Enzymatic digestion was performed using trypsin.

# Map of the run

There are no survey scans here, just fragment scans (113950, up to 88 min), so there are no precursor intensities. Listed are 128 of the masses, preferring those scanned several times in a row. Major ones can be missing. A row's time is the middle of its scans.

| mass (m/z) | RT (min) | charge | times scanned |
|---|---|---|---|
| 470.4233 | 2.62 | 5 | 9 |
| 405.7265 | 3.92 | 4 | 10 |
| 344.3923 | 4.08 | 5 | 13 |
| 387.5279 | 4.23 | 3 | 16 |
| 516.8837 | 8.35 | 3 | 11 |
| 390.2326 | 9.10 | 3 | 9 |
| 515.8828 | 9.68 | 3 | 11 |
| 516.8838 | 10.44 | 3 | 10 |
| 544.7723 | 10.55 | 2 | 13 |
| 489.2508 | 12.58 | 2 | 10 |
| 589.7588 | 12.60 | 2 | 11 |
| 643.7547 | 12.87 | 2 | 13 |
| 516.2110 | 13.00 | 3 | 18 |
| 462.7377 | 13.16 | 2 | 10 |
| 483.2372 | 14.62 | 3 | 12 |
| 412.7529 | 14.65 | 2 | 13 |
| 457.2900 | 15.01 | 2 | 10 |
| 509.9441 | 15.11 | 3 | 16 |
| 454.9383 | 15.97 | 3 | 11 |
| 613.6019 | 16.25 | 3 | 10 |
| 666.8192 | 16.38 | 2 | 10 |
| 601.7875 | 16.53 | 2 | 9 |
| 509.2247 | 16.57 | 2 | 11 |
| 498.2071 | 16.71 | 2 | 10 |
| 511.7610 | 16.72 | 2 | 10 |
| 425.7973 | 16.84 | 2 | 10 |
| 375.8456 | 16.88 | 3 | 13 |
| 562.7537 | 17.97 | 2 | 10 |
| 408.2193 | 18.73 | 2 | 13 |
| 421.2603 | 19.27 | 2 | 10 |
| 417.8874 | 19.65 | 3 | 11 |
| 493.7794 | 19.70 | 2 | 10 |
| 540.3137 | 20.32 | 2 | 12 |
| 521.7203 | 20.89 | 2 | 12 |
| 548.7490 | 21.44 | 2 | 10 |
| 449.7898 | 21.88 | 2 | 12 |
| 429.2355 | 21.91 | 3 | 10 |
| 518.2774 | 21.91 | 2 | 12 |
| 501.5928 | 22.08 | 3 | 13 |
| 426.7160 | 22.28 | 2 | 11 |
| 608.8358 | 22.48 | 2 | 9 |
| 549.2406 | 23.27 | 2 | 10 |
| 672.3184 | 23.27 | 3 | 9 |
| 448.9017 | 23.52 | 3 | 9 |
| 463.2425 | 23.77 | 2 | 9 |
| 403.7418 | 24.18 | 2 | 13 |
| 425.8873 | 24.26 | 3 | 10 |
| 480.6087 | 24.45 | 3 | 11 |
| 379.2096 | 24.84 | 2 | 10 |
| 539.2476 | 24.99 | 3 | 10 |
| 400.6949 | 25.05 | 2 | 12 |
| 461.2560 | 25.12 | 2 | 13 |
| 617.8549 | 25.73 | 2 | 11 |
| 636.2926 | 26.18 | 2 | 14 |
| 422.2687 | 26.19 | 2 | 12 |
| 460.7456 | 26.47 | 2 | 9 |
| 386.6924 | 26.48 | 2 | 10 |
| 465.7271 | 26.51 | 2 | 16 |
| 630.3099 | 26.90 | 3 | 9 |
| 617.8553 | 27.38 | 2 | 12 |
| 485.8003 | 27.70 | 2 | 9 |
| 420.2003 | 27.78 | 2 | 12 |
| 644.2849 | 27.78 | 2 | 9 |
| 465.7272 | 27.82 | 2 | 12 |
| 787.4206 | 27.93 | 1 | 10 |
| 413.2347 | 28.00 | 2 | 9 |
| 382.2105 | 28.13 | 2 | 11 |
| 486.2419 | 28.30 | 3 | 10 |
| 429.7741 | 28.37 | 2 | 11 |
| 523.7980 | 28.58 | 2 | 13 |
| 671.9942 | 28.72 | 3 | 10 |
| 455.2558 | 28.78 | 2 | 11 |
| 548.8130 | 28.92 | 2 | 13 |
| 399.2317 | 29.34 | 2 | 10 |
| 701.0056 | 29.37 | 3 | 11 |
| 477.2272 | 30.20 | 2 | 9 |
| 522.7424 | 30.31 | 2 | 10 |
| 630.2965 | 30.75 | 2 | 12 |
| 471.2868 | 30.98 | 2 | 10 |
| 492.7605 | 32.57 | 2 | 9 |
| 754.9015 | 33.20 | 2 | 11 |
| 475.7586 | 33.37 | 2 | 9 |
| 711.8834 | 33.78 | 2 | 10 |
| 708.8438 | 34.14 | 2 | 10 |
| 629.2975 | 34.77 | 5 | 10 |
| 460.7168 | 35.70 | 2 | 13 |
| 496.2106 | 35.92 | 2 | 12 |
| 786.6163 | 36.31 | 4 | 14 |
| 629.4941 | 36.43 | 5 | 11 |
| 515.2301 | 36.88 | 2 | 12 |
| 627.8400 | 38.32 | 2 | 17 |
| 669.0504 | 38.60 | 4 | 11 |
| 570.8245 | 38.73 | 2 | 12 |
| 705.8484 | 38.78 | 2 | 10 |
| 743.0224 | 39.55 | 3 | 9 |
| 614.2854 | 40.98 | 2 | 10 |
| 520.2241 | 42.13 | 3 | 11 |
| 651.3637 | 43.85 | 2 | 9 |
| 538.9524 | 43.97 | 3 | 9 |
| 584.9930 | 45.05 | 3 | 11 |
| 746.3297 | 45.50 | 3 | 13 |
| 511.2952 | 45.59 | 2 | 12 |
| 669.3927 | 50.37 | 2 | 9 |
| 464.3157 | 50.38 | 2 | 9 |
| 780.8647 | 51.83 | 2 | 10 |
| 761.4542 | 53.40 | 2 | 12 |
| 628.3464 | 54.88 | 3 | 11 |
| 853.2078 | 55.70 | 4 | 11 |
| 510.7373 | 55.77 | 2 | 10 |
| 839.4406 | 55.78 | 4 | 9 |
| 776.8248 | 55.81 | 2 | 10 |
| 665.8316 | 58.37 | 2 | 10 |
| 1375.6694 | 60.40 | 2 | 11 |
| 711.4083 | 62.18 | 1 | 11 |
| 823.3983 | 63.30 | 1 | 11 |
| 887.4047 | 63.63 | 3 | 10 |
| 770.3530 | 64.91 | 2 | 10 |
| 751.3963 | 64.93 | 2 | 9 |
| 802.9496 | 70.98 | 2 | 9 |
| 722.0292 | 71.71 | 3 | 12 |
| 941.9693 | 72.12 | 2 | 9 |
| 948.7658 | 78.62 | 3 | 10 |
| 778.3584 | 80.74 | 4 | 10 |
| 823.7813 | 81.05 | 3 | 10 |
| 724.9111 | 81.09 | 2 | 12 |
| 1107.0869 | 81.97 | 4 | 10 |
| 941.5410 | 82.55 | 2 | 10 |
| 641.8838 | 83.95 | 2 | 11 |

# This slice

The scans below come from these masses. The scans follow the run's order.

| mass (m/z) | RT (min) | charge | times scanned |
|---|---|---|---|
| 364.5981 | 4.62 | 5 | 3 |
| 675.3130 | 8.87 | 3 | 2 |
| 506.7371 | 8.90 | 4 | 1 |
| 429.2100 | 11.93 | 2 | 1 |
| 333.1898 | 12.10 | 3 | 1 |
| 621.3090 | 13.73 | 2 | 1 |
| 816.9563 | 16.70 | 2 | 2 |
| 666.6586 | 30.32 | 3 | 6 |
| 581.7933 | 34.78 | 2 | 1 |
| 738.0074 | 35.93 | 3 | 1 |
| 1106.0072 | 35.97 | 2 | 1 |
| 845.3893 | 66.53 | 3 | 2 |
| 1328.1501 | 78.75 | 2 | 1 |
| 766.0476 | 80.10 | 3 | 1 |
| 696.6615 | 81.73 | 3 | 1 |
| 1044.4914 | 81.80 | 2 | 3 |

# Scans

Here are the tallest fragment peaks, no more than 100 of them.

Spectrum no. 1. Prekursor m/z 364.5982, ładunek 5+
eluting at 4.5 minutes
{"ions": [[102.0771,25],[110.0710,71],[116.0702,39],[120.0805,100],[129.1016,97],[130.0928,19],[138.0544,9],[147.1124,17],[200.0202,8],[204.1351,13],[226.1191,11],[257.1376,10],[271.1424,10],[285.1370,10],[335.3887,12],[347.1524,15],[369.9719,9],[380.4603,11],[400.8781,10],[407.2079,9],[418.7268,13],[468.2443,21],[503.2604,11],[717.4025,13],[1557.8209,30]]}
Candidates, best first: not identified

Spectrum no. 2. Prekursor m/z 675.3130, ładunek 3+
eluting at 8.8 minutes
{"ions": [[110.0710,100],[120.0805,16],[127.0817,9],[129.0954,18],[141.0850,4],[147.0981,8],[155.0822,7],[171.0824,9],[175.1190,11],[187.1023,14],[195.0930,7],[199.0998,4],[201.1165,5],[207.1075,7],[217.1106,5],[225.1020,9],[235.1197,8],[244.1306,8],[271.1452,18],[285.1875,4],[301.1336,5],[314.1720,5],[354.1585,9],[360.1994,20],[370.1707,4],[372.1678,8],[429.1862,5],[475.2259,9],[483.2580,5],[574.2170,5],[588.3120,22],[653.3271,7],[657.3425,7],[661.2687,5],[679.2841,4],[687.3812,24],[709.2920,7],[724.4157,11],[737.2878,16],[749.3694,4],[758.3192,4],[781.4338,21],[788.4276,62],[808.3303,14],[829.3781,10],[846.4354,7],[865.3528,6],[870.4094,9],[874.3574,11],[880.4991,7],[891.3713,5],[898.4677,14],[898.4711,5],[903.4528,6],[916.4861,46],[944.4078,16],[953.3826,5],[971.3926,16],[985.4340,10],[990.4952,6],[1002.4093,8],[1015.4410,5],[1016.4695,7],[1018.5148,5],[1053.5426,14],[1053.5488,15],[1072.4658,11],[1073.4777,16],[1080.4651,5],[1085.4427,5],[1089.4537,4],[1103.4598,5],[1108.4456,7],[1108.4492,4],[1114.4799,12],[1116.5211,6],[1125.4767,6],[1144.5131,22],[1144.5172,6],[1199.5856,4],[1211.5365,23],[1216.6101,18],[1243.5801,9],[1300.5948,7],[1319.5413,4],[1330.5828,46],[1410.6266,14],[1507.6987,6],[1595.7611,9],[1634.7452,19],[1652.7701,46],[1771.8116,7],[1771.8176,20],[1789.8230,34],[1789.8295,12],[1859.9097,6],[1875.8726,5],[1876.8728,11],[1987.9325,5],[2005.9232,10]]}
Candidates, best first:
  FSHGSYEYHQTVLDNAR (confidence 99%)
Fragment annotation:
| m/z | ion |
|---|---|
| 110.0710 | imm. H |
| 788.4276 | y7 |
| 916.4861 | y8 |
| 1652.7701 | y14 |
| 1789.8230 | y15 |
| 687.3812 | y6 |
| 588.3120 | y5 |
| 1771.8176 | y15-H2O |
| 360.1994 | y3 |
| 1634.7452 | y14-H2O |
| 1216.6101 | y10 |
| 971.3926 | b8 |
| 120.0805 | imm. F |
| 1053.5426 | y9 |
| 808.3303 | b7 |
| 175.1190 | y1 |
| 1876.8728 | y16 |
| 475.2259 | y4 |
| 354.1585 | b3-H2O |
| 1595.7611 | y13 |
| 372.1678 | b3 |
| 898.4711 | y8-H2O |
| 661.2687 | b6-H2O |
| 429.1862 | b4 |
| 953.3826 | b8-H2O |
| 1108.4492 | b9 |
| 1199.5856 | y10-NH3 |
| 1319.5413 | b11-H2O |
| 679.2841 | b6 |

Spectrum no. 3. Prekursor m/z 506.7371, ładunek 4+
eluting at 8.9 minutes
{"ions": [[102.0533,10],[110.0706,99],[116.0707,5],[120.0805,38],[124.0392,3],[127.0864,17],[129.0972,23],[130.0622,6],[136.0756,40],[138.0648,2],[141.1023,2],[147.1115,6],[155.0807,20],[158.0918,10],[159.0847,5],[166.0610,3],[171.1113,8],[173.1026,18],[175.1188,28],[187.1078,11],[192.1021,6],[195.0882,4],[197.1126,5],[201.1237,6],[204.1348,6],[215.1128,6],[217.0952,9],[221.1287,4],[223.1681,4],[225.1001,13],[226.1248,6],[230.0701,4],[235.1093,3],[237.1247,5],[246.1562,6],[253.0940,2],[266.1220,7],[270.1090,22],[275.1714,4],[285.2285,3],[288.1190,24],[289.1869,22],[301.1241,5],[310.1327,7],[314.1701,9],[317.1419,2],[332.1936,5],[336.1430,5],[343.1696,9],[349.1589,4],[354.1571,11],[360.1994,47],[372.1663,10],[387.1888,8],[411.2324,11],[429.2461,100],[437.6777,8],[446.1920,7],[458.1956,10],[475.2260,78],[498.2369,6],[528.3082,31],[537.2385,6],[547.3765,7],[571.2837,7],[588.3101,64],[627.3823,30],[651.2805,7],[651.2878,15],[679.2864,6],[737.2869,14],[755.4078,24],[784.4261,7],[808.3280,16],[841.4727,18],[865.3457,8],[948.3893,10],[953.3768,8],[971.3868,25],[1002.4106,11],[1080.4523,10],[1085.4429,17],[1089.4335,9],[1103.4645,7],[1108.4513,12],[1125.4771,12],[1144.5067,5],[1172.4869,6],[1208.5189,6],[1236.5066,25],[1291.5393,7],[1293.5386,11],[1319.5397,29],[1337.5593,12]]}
Same neutral mass as scan 2, in a different charge state and at about the same time. Shared peaks include that scan's b6, b7, b8, b9, y1, y3, y4 and y5.
Candidates, best first:
  FSHGSYEYHQTVLDNAR (confidence 99%)
Fragment annotation:
| m/z | ion |
|---|---|
| 110.0706 | imm. H |
| 475.2260 | y4 |
| 588.3101 | y5 |
| 360.1994 | y3 |
| 136.0756 | imm. Y |
| 120.0805 | imm. F |
| 1319.5397 | b11-H2O |
| 175.1188 | y1 |
| 1236.5066 | b10 |
| 971.3868 | b8 |
| 808.3280 | b7 |
| 651.2878 | a6 |
| 225.1001 | SH internal |
| 1337.5593 | b11 |
| 1108.4513 | b9 |
| 354.1571 | b3-H2O |
| 372.1663 | b3 |
| 158.0918 | y1-NH3 |
| 1080.4523 | a9 |
| 458.1956 | y4-NH3 |
| 343.1696 | y3-NH3 |
| 217.0952 | b2-H2O |
| 953.3768 | b8-H2O |
| 571.2837 | y5-NH3 |
| 1208.5189 | a10 |
| 679.2864 | b6 |
| 246.1562 | y2 |
| 201.1237 | TV internal |
| 195.0882 | HG internal |
| 235.1093 | b2 |

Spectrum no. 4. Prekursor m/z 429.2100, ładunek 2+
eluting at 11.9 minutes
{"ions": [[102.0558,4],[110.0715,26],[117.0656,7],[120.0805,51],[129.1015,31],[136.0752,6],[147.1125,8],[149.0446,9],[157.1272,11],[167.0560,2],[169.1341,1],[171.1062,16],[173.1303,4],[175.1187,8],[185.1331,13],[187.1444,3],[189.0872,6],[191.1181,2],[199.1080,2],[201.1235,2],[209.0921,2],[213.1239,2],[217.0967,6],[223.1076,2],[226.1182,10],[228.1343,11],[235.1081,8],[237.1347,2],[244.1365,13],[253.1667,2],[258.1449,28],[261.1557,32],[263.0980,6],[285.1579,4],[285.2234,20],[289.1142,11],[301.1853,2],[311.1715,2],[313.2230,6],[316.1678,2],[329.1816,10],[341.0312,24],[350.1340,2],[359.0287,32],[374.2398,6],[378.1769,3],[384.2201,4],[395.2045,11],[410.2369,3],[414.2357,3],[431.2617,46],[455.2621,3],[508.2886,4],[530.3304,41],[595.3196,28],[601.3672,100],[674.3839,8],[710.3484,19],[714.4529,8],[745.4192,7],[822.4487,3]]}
Candidates, best first:
  FDSIGYR (confidence 99%)
Fragment annotation:
| m/z | ion |
|---|---|
| 120.0805 | imm. F |
| 595.3196 | y5 |
| 710.3484 | y6 |
| 395.2045 | y3 |
| 175.1187 | y1 |
| 235.1081 | a2 |
| 136.0752 | imm. Y |
| 263.0980 | b2 |
| 508.2886 | y4 |
| 378.1769 | y3-NH3 |
| 350.1340 | b3 |

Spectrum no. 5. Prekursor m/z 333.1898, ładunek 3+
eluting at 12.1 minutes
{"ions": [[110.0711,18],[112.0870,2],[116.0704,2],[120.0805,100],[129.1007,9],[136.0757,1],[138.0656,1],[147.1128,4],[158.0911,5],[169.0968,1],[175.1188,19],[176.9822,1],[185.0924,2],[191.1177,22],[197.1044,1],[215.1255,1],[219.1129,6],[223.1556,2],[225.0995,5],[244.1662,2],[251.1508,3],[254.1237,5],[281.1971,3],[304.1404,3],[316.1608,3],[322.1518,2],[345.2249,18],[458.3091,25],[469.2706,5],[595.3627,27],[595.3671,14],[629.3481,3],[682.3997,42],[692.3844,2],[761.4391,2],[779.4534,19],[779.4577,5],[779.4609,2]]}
Candidates, best first:
  FAPSHLGLR (confidence 99%)
Fragment annotation:
| m/z | ion |
|---|---|
| 120.0805 | imm. F |
| 682.3997 | y6 |
| 458.3091 | y4 |
| 191.1177 | a2 |
| 779.4534 | y7 |
| 175.1188 | y1 |
| 345.2249 | y3 |
| 110.0711 | imm. H |
| 595.3671 | y5 |
| 219.1129 | b2 |
| 225.0995 | SH internal |
| 158.0911 | y1-NH3 |
| 251.1508 | HL internal |
| 304.1404 | PSH-H2O internal |
| 761.4391 | y7-H2O |
| 322.1518 | PSH internal |
| 185.0924 | PS internal |
| 223.1556 | HL-CO internal |
| 112.0870 | imm. R-NH3 |
| 169.0968 | AP internal |
| 197.1044 | SH-CO internal |

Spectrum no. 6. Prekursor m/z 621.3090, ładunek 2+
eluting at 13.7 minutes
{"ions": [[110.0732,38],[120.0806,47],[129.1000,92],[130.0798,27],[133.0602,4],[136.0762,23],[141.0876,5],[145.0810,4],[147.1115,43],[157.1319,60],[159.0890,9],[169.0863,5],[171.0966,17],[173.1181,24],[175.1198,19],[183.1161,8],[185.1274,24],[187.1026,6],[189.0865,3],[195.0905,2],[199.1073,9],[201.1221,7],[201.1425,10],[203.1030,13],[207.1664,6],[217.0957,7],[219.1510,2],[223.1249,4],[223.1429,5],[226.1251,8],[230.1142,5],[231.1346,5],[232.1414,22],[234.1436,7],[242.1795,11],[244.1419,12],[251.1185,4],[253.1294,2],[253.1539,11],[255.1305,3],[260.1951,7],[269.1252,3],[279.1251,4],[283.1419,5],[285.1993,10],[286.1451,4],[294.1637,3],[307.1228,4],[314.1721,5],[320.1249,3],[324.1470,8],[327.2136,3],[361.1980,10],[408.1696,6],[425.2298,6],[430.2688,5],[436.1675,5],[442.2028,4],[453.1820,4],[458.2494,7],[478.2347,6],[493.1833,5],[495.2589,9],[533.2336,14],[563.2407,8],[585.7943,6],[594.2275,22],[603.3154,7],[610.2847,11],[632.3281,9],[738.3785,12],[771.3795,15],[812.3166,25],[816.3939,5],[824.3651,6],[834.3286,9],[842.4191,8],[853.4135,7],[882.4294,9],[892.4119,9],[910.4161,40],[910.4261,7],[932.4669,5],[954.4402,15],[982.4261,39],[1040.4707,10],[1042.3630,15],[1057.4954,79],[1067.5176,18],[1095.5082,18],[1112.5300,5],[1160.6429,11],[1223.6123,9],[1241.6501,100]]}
Candidates, best first:
  AIFGDKDFNSK (confidence 99%)
Fragment annotation:
| m/z | ion |
|---|---|
| 1057.4954 | y9 |
| 157.1319 | a2 |
| 120.0806 | imm. F |
| 147.1115 | y1 |
| 185.1274 | b2 |
| 1067.5176 | a10 |
| 1095.5082 | b10 |
| 738.3785 | y6 |
| 610.2847 | y5 |
| 1040.4707 | y9-NH3 |
| 632.3281 | b6 |
| 892.4119 | y8-H2O |
| 495.2589 | y4 |
| 910.4261 | y8 |
| 853.4135 | y7 |
| 234.1436 | y2 |
| 585.7943 | y10^2 |
| 478.2347 | y4-NH3 |
| 320.1249 | FGD internal |

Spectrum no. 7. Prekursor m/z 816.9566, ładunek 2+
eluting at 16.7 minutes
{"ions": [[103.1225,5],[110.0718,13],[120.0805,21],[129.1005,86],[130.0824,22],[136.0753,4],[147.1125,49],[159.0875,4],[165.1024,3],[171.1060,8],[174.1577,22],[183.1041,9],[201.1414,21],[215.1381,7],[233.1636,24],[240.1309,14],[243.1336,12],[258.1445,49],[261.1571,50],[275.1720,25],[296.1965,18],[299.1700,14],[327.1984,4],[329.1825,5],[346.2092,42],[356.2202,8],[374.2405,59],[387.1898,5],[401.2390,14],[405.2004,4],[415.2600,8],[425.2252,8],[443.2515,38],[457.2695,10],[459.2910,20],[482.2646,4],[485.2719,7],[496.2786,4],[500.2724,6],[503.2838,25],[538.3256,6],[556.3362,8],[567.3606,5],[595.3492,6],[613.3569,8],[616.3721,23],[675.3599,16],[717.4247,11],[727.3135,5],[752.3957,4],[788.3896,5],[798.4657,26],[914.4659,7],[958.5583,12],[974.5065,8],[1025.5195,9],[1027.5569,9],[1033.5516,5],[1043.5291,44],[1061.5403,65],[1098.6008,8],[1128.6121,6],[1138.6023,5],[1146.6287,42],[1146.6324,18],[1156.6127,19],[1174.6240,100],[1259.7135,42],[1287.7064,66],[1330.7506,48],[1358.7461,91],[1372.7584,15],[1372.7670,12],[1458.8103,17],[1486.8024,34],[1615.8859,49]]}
Candidates, best first:
  IFSGNRPTTSILAQK (confidence 99%)
Fragment annotation:
| m/z | ion |
|---|---|
| 1174.6240 | b11 |
| 1358.7461 | b13 |
| 1287.7064 | b12 |
| 1061.5403 | b10 |
| 261.1571 | b2 |
| 147.1125 | y1 |
| 258.1445 | y2-NH3 |
| 1330.7506 | a13 |
| 1043.5291 | b10-H2O |
| 1259.7135 | a12 |
| 1146.6287 | a11 |
| 346.2092 | y3 |
| 1486.8024 | b14 |
| 275.1720 | y2 |
| 233.1636 | a2 |
| 120.0805 | imm. F |
| 459.2910 | y4 |
| 1156.6127 | b11-H2O |
| 1458.8103 | a14 |
| 675.3599 | b6 |
| 1372.7584 | y13 |
| 958.5583 | y9 |
| 613.3569 | PTTSIL internal |
| 425.2252 | GNRP internal |
| 974.5065 | b9 |
| 500.2724 | PTTSI internal |
| 329.1825 | y3-NH3 |
| 387.1898 | PTTS internal |

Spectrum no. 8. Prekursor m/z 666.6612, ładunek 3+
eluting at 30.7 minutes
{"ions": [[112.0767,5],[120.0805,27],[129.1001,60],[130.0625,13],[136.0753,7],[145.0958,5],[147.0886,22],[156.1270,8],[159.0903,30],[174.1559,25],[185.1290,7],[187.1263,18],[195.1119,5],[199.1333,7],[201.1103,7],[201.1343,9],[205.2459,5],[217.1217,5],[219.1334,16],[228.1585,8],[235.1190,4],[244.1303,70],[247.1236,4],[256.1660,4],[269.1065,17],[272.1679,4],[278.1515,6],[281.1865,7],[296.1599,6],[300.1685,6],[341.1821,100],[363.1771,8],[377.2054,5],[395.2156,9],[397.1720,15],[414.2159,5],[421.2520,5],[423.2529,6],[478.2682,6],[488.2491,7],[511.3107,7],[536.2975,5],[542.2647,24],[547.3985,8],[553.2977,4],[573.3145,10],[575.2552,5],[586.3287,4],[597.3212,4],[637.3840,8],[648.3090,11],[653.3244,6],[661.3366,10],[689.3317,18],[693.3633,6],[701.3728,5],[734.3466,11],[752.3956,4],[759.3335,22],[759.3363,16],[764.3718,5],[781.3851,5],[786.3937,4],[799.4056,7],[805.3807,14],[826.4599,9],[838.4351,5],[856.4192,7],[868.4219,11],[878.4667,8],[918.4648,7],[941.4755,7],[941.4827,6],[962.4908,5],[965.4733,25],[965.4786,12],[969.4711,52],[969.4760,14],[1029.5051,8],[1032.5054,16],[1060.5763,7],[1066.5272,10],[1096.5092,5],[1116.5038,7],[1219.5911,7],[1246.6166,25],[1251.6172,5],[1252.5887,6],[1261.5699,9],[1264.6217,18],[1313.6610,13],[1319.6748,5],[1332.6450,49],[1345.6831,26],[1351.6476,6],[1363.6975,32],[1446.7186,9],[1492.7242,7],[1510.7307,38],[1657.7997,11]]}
Candidates, best first: unassigned

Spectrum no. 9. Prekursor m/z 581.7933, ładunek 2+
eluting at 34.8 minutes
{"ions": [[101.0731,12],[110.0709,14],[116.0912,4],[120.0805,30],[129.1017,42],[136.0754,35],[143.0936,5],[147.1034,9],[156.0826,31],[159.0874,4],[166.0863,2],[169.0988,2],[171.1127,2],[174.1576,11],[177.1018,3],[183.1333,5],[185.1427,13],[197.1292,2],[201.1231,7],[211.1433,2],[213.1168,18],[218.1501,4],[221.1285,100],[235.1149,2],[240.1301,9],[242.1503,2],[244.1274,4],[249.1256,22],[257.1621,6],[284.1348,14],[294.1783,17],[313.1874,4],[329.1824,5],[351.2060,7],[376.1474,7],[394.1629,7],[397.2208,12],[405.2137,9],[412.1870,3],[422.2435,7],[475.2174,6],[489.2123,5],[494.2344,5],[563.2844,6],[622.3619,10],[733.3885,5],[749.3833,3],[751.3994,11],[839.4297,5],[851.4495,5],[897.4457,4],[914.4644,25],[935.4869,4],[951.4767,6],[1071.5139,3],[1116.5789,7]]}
Candidates, best first:
  TFYETVQKF (confidence 99%)
Fragment annotation:
| m/z | ion |
|---|---|
| 221.1285 | a2 |
| 136.0754 | imm. Y |
| 120.0805 | imm. F |
| 914.4644 | y7 |
| 249.1256 | b2 |
| 294.1783 | y2 |
| 751.3994 | y6 |
| 622.3619 | y5 |
| 405.2137 | y3-NH3 |
| 394.1629 | YET internal |
| 201.1231 | TV internal |
| 422.2435 | y3 |
| 257.1621 | QK internal |
| 733.3885 | y6-H2O |
| 329.1824 | TVQ internal |
| 897.4457 | y7-NH3 |
| 412.1870 | b3 |
| 166.0863 | y1 |

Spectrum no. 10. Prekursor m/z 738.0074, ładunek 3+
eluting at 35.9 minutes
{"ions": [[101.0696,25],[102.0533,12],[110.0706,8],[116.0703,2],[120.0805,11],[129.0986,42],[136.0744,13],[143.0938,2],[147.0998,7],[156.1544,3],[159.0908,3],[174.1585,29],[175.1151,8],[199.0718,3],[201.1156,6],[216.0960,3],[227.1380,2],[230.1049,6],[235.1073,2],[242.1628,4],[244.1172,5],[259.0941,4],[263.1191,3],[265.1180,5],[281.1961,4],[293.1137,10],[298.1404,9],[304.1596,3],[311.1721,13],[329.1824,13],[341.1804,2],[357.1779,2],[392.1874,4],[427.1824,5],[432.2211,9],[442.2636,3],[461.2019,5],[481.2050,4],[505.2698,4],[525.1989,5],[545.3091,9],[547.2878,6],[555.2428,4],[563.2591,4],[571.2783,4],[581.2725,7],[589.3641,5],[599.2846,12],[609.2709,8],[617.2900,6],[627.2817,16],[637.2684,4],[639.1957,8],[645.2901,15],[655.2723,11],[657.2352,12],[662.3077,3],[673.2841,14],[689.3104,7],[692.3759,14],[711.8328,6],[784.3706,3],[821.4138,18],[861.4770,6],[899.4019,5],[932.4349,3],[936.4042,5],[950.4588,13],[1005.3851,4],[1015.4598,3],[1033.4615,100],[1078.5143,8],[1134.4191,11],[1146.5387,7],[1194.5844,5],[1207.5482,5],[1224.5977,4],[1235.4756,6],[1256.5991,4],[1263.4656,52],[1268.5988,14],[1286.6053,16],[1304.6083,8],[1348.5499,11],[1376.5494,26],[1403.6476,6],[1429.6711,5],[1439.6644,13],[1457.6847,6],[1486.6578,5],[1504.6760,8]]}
Candidates, best first:
  YEVESVPAEEQEEFIQER picked at isotope +1 (confidence 99%)
Fragment annotation:
| m/z | ion |
|---|---|
| 101.0696 | imm. Q |
| 821.4138 | y6 |
| 692.3759 | y5 |
| 950.4588 | y7 |
| 136.0744 | imm. Y |
| 120.0805 | imm. F |
| 293.1137 | b2 |
| 432.2211 | y3 |
| 545.3091 | y4 |
| 1078.5143 | y8 |
| 1504.6760 | y12 |
| 689.3104 | b6-H2O |
| 265.1180 | a2 |
| 1207.5482 | y9 |
| 1486.6578 | y12-H2O |
| 392.1874 | b3 |
| 932.4349 | y7-H2O |
| 304.1596 | y2 |
| 1015.4598 | y17-H2O^2 |

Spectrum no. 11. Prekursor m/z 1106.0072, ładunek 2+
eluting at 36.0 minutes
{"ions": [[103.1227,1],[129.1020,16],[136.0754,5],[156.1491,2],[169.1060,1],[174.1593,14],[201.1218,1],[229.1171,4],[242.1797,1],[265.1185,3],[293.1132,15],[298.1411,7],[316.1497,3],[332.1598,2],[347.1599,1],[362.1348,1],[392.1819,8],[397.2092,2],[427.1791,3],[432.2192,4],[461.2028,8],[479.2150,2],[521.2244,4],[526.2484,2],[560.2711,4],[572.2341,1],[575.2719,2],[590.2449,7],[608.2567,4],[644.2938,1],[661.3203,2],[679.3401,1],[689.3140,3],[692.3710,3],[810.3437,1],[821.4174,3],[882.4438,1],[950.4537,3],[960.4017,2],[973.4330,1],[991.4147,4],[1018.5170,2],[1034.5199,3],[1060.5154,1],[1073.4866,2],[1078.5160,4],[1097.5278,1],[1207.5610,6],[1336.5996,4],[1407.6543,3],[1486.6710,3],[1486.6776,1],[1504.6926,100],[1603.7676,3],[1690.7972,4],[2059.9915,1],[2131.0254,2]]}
Candidates, best first:
  YEVESVPAEEQEEFIQER (confidence 99%)
Fragment annotation:
| m/z | ion |
|---|---|
| 1504.6926 | y12 |
| 293.1132 | b2 |
| 392.1819 | b3 |
| 590.2449 | b5-H2O |
| 298.1411 | PAE internal |
| 1207.5610 | y9 |
| 136.0754 | imm. Y |
| 229.1171 | EV internal |
| 1078.5160 | y8 |
| 1690.7972 | y14 |
| 608.2567 | b5 |
| 521.2244 | b4 |
| 432.2192 | y3 |
| 1336.5996 | y10 |
| 692.3710 | y5 |
| 265.1185 | a2 |
| 689.3140 | b6-H2O |
| 1407.6543 | y11 |
| 821.4174 | y6 |
| 316.1497 | VES internal |
| 1603.7676 | y13 |
| 427.1791 | PAEE internal |
| 950.4537 | y7 |
| 397.2092 | VPAE internal |
| 1060.5154 | y8-H2O |
| 1486.6776 | y12-H2O |
| 201.1218 | EV-CO internal |

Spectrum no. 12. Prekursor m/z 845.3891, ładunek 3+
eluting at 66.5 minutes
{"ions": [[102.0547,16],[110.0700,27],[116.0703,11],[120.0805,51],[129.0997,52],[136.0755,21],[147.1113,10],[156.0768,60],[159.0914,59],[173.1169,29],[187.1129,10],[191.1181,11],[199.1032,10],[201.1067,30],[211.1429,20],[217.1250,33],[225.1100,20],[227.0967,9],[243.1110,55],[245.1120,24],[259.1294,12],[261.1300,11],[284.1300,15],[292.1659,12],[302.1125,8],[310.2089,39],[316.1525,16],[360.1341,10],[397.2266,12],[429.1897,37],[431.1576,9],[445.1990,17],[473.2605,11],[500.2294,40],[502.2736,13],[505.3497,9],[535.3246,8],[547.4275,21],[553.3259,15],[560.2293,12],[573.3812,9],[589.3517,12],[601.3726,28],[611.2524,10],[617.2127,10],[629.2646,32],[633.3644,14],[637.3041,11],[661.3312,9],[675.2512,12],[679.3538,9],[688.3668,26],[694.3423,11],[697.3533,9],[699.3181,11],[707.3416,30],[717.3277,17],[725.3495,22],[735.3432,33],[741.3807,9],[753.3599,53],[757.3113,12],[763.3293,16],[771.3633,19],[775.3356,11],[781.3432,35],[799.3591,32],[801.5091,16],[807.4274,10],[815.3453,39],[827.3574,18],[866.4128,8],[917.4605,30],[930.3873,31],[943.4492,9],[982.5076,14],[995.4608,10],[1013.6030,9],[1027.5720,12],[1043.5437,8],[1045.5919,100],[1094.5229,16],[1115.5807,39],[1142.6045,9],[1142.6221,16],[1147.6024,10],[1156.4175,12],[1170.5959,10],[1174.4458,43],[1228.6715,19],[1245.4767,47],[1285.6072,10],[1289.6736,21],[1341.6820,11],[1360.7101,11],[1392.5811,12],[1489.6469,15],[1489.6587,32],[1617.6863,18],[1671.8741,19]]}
Candidates, best first:
  KYPIVSIEDPFAEDDWEAWSH (confidence 99%)
Fragment annotation:
| m/z | ion |
|---|---|
| 156.0768 | y1 |
| 159.0914 | imm. W |
| 243.1110 | y2 |
| 120.0805 | imm. F |
| 1245.4767 | y10 |
| 1174.4458 | y9 |
| 500.2294 | y4 |
| 815.3453 | y6 |
| 429.1897 | y3 |
| 629.2646 | y5 |
| 930.3873 | y7 |
| 601.3726 | b5 |
| 110.0700 | imm. H |
| 136.0755 | imm. Y |
| 1289.6736 | b11 |
| 102.0547 | imm. E |
| 1156.4175 | y9-H2O |
| 292.1659 | b2 |
| 1360.7101 | b12 |
| 611.2524 | y5-H2O |
| 1142.6045 | b10 |
| 431.1576 | DWE internal |

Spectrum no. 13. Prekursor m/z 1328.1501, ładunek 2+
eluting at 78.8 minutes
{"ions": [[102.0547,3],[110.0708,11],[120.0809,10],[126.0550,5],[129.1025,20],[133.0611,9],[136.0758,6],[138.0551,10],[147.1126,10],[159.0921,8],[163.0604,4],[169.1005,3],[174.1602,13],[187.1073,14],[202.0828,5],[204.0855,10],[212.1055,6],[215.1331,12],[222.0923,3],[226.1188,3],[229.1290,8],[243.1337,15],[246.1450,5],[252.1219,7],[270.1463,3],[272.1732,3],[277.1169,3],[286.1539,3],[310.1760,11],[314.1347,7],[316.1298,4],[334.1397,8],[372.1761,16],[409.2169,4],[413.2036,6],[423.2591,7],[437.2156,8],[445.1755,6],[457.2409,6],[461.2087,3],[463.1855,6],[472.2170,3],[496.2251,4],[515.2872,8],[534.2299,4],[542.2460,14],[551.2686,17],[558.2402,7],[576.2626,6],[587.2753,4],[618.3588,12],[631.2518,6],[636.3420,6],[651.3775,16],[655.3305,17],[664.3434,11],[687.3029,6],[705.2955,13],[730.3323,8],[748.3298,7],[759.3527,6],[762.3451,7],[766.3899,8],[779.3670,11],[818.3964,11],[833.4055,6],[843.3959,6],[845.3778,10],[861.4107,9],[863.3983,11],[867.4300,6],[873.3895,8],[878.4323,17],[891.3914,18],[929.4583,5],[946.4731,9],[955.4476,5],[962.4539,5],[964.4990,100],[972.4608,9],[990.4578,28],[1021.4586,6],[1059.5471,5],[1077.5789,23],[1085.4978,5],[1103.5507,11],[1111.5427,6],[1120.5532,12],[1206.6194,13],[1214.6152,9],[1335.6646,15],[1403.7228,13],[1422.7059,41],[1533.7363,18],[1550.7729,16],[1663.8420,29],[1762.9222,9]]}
Candidates, best first:
  LEEFGEWVLQSEELPTDVELYK picked at isotope +2 (confidence 99%)
Fragment annotation:
| m/z | ion |
|---|---|
| 964.4990 | y8 |
| 1422.7059 | y12 |
| 1663.8420 | y14 |
| 990.4578 | b8 |
| 1077.5789 | y9 |
| 129.1025 | y1-H2O |
| 1533.7363 | y13-NH3 |
| 891.3914 | b7 |
| 655.3305 | PTDVEL internal |
| 1550.7729 | y13 |
| 372.1761 | b3 |
| 651.3775 | y5 |
| 243.1337 | b2 |
| 1335.6646 | y11 |
| 542.2460 | PTDVE internal |
| 705.2955 | b6 |
| 1206.6194 | y10 |
| 310.1760 | y2 |
| 863.3983 | a7 |
| 1103.5507 | b9 |
| 120.0809 | imm. F |
| 147.1126 | y1 |
| 1762.9222 | y15 |
| 972.4608 | b8-H2O |
| 946.4731 | y8-H2O |
| 873.3895 | b7-H2O |
| 159.0921 | imm. W |
| 766.3899 | y6 |
| 334.1397 | EFG internal |
| 423.2591 | y3 |
| 314.1347 | PTD internal |
| 867.4300 | y7 |
| 576.2626 | b5 |
| 687.3029 | b6-H2O |
| 136.0758 | imm. Y |
| 413.2036 | PTDV internal |
| 463.1855 | EEFG internal |
| 316.1298 | EW internal |
| 472.2170 | GEWV internal |
| 286.1539 | WV internal |
| 277.1169 | EF internal |
| 102.0547 | imm. E |

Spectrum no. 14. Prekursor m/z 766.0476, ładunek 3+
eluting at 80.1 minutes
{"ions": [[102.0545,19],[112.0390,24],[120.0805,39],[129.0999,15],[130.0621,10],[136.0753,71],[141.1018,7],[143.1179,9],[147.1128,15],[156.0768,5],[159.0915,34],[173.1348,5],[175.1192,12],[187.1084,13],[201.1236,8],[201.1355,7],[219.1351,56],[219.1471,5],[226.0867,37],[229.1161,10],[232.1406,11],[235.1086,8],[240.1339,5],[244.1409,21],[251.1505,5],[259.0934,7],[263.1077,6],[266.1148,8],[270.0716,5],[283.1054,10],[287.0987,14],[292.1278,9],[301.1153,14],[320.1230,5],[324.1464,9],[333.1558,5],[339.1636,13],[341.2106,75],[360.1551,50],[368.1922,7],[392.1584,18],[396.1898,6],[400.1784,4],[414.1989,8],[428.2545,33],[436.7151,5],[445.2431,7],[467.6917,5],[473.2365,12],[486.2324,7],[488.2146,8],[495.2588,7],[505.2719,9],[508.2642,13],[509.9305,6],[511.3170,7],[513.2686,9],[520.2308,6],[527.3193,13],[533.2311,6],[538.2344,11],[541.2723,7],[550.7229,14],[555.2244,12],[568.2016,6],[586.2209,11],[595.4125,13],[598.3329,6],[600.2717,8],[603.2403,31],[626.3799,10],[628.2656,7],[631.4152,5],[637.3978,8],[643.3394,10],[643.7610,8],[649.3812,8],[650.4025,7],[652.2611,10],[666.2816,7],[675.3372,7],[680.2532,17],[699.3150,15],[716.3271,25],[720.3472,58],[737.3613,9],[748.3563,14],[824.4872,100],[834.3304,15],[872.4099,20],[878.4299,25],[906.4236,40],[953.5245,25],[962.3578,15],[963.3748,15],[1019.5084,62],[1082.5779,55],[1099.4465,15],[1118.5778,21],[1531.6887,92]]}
Candidates, best first:
  (ac)-SNPFDLLGNDVEEPTVVSPPK (confidence 99%)
Fragment annotation:
| m/z | ion |
|---|---|
| 824.4872 | y8 |
| 1082.5779 | y10 |
| 360.1551 | PFD internal |
| 120.0805 | imm. F |
| 428.2545 | y4 |
| 603.2403 | b5 |
| 953.5245 | y9 |
| 716.3271 | b6 |
| 102.0545 | a1 |
| 147.1128 | y1 |
| 287.0987 | GND internal |
| 527.3193 | y5 |
| 473.2365 | PFDL internal |
| 586.2209 | b5-NH3 |
| 626.3799 | y6 |
| 488.2146 | b4 |

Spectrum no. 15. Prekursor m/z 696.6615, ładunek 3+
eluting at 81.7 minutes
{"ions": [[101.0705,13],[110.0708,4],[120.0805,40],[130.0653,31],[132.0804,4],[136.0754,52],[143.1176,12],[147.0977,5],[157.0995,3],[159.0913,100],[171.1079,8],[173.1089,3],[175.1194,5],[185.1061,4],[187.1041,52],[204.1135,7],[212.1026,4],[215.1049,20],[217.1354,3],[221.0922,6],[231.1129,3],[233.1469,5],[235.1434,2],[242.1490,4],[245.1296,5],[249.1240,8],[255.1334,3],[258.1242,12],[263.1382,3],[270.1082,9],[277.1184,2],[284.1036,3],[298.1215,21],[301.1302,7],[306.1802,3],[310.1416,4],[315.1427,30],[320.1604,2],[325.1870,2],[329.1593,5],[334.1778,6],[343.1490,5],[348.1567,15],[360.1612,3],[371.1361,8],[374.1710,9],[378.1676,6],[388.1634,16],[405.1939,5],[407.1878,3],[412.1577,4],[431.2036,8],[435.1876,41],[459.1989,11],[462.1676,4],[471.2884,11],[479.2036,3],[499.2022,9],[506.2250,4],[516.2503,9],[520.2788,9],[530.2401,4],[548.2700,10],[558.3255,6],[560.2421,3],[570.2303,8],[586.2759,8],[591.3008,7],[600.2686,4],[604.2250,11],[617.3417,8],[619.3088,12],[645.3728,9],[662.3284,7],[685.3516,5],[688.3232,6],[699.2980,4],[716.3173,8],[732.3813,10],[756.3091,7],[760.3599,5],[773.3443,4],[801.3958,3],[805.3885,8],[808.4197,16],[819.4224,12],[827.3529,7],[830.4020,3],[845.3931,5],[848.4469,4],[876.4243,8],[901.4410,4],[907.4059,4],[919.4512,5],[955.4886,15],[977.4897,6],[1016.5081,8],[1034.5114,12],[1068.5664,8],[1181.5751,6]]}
Candidates, best first:
  EFPFEWAFGGTSDTLEVR (confidence 90%)
Fragment annotation:
| m/z | ion |
|---|---|
| 159.0913 | imm. W |
| 120.0805 | imm. F |
| 1034.5114 | y10 |
| 819.4224 | y7 |
| 732.3813 | y6 |
| 374.1710 | b3 |
| 249.1240 | a2 |
| 1016.5081 | y10-H2O |
| 591.3008 | y11^2 |
| 977.4897 | y9 |
| 1181.5751 | y11 |
| 405.1939 | WAF internal |
| 175.1194 | y1 |
| 907.4059 | b7 |
| 277.1184 | b2 |

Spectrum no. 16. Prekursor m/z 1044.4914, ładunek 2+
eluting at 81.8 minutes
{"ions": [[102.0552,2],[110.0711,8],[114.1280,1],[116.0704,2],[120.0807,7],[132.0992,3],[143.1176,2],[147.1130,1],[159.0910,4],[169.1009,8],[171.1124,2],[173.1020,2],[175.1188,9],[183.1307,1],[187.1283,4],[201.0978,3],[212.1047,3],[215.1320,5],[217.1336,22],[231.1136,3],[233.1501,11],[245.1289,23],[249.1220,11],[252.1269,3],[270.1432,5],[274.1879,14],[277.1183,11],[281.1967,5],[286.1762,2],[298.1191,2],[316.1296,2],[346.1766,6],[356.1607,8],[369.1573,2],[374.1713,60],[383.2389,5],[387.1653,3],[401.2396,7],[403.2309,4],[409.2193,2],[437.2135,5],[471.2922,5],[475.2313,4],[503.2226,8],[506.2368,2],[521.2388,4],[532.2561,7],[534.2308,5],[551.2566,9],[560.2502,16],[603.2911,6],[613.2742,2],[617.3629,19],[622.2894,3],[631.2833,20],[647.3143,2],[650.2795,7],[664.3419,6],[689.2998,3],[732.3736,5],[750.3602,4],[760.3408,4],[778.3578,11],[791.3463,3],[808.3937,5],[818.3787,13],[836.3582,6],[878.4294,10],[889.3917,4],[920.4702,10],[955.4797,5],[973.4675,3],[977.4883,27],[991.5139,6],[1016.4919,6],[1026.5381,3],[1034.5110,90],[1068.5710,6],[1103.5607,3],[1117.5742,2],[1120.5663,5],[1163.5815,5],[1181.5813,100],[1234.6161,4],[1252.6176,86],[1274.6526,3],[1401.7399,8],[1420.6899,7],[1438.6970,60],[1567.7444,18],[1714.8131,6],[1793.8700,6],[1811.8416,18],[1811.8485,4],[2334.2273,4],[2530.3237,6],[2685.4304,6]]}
The same neutral mass as scan 15, at another charge and at about the same time. The peaks in common include scan 15's b2, b3, y1, y9, y10 and y11.
Candidates, best first:
  EFPFEWAFGGTSDTLEVR (confidence 99%)
Fragment annotation:
| m/z | ion |
|---|---|
| 1181.5813 | y11 |
| 1034.5110 | y10 |
| 1252.6176 | y12 |
| 374.1713 | b3 |
| 1438.6970 | y13 |
| 977.4883 | y9 |
| 245.1289 | FP internal |
| 217.1336 | FP-CO internal |
| 631.2833 | PFEWA internal |
| 617.3629 | y5 |
| 1567.7444 | y14 |
| 560.2502 | PFEW internal |
| 274.1879 | y2 |
| 249.1220 | a2 |
| 778.3578 | PFEWAF internal |
| 277.1183 | b2 |
| 920.4702 | y8 |
| 175.1188 | y1 |
| 356.1607 | b3-H2O |
| 1420.6899 | y13-H2O |
| 120.0807 | imm. F |
| 650.2795 | b5 |
| 1714.8131 | y15 |
| 346.1766 | a3 |
| 836.3582 | b6 |
| 1016.4919 | y10-H2O |
| 889.3917 | b7-H2O |
| 1234.6161 | y12-H2O |
| 159.0910 | imm. W |
| 521.2388 | b4 |
| 1811.8485 | y16 |
| 403.2309 | y3 |
| 387.1653 | EWA internal |
| 622.2894 | a5 |
| 316.1296 | EW internal |
| 298.1191 | EW-H2O internal |
| 369.1573 | EWA-H2O internal |
| 102.0552 | a1 |

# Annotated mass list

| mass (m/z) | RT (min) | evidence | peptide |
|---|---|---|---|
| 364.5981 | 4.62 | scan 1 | unlabelled |
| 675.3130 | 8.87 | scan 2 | FSHGSYEYHQTVLDNAR |
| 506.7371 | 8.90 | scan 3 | FSHGSYEYHQTVLDNAR |
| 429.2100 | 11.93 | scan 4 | FDSIGYR |
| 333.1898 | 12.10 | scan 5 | FAPSHLGLR |
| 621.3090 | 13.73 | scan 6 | AIFGDKDFNSK |
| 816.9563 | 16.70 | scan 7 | IFSGNRPTTSILAQK |
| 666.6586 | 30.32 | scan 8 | unlabelled |
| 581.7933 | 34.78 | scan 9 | TFYETVQKF |
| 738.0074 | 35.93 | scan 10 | YEVESVPAEEQEEFIQER picked at isotope +1 |
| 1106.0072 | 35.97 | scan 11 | YEVESVPAEEQEEFIQER |
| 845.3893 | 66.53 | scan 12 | KYPIVSIEDPFAEDDWEAWSH |
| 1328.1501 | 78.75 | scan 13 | LEEFGEWVLQSEELPTDVELYK picked at isotope +2 |
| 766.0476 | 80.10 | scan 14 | (ac)-SNPFDLLGNDVEEPTVVSPPK |
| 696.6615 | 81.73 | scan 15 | EFPFEWAFGGTSDTLEVR |
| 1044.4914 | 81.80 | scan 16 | EFPFEWAFGGTSDTLEVR |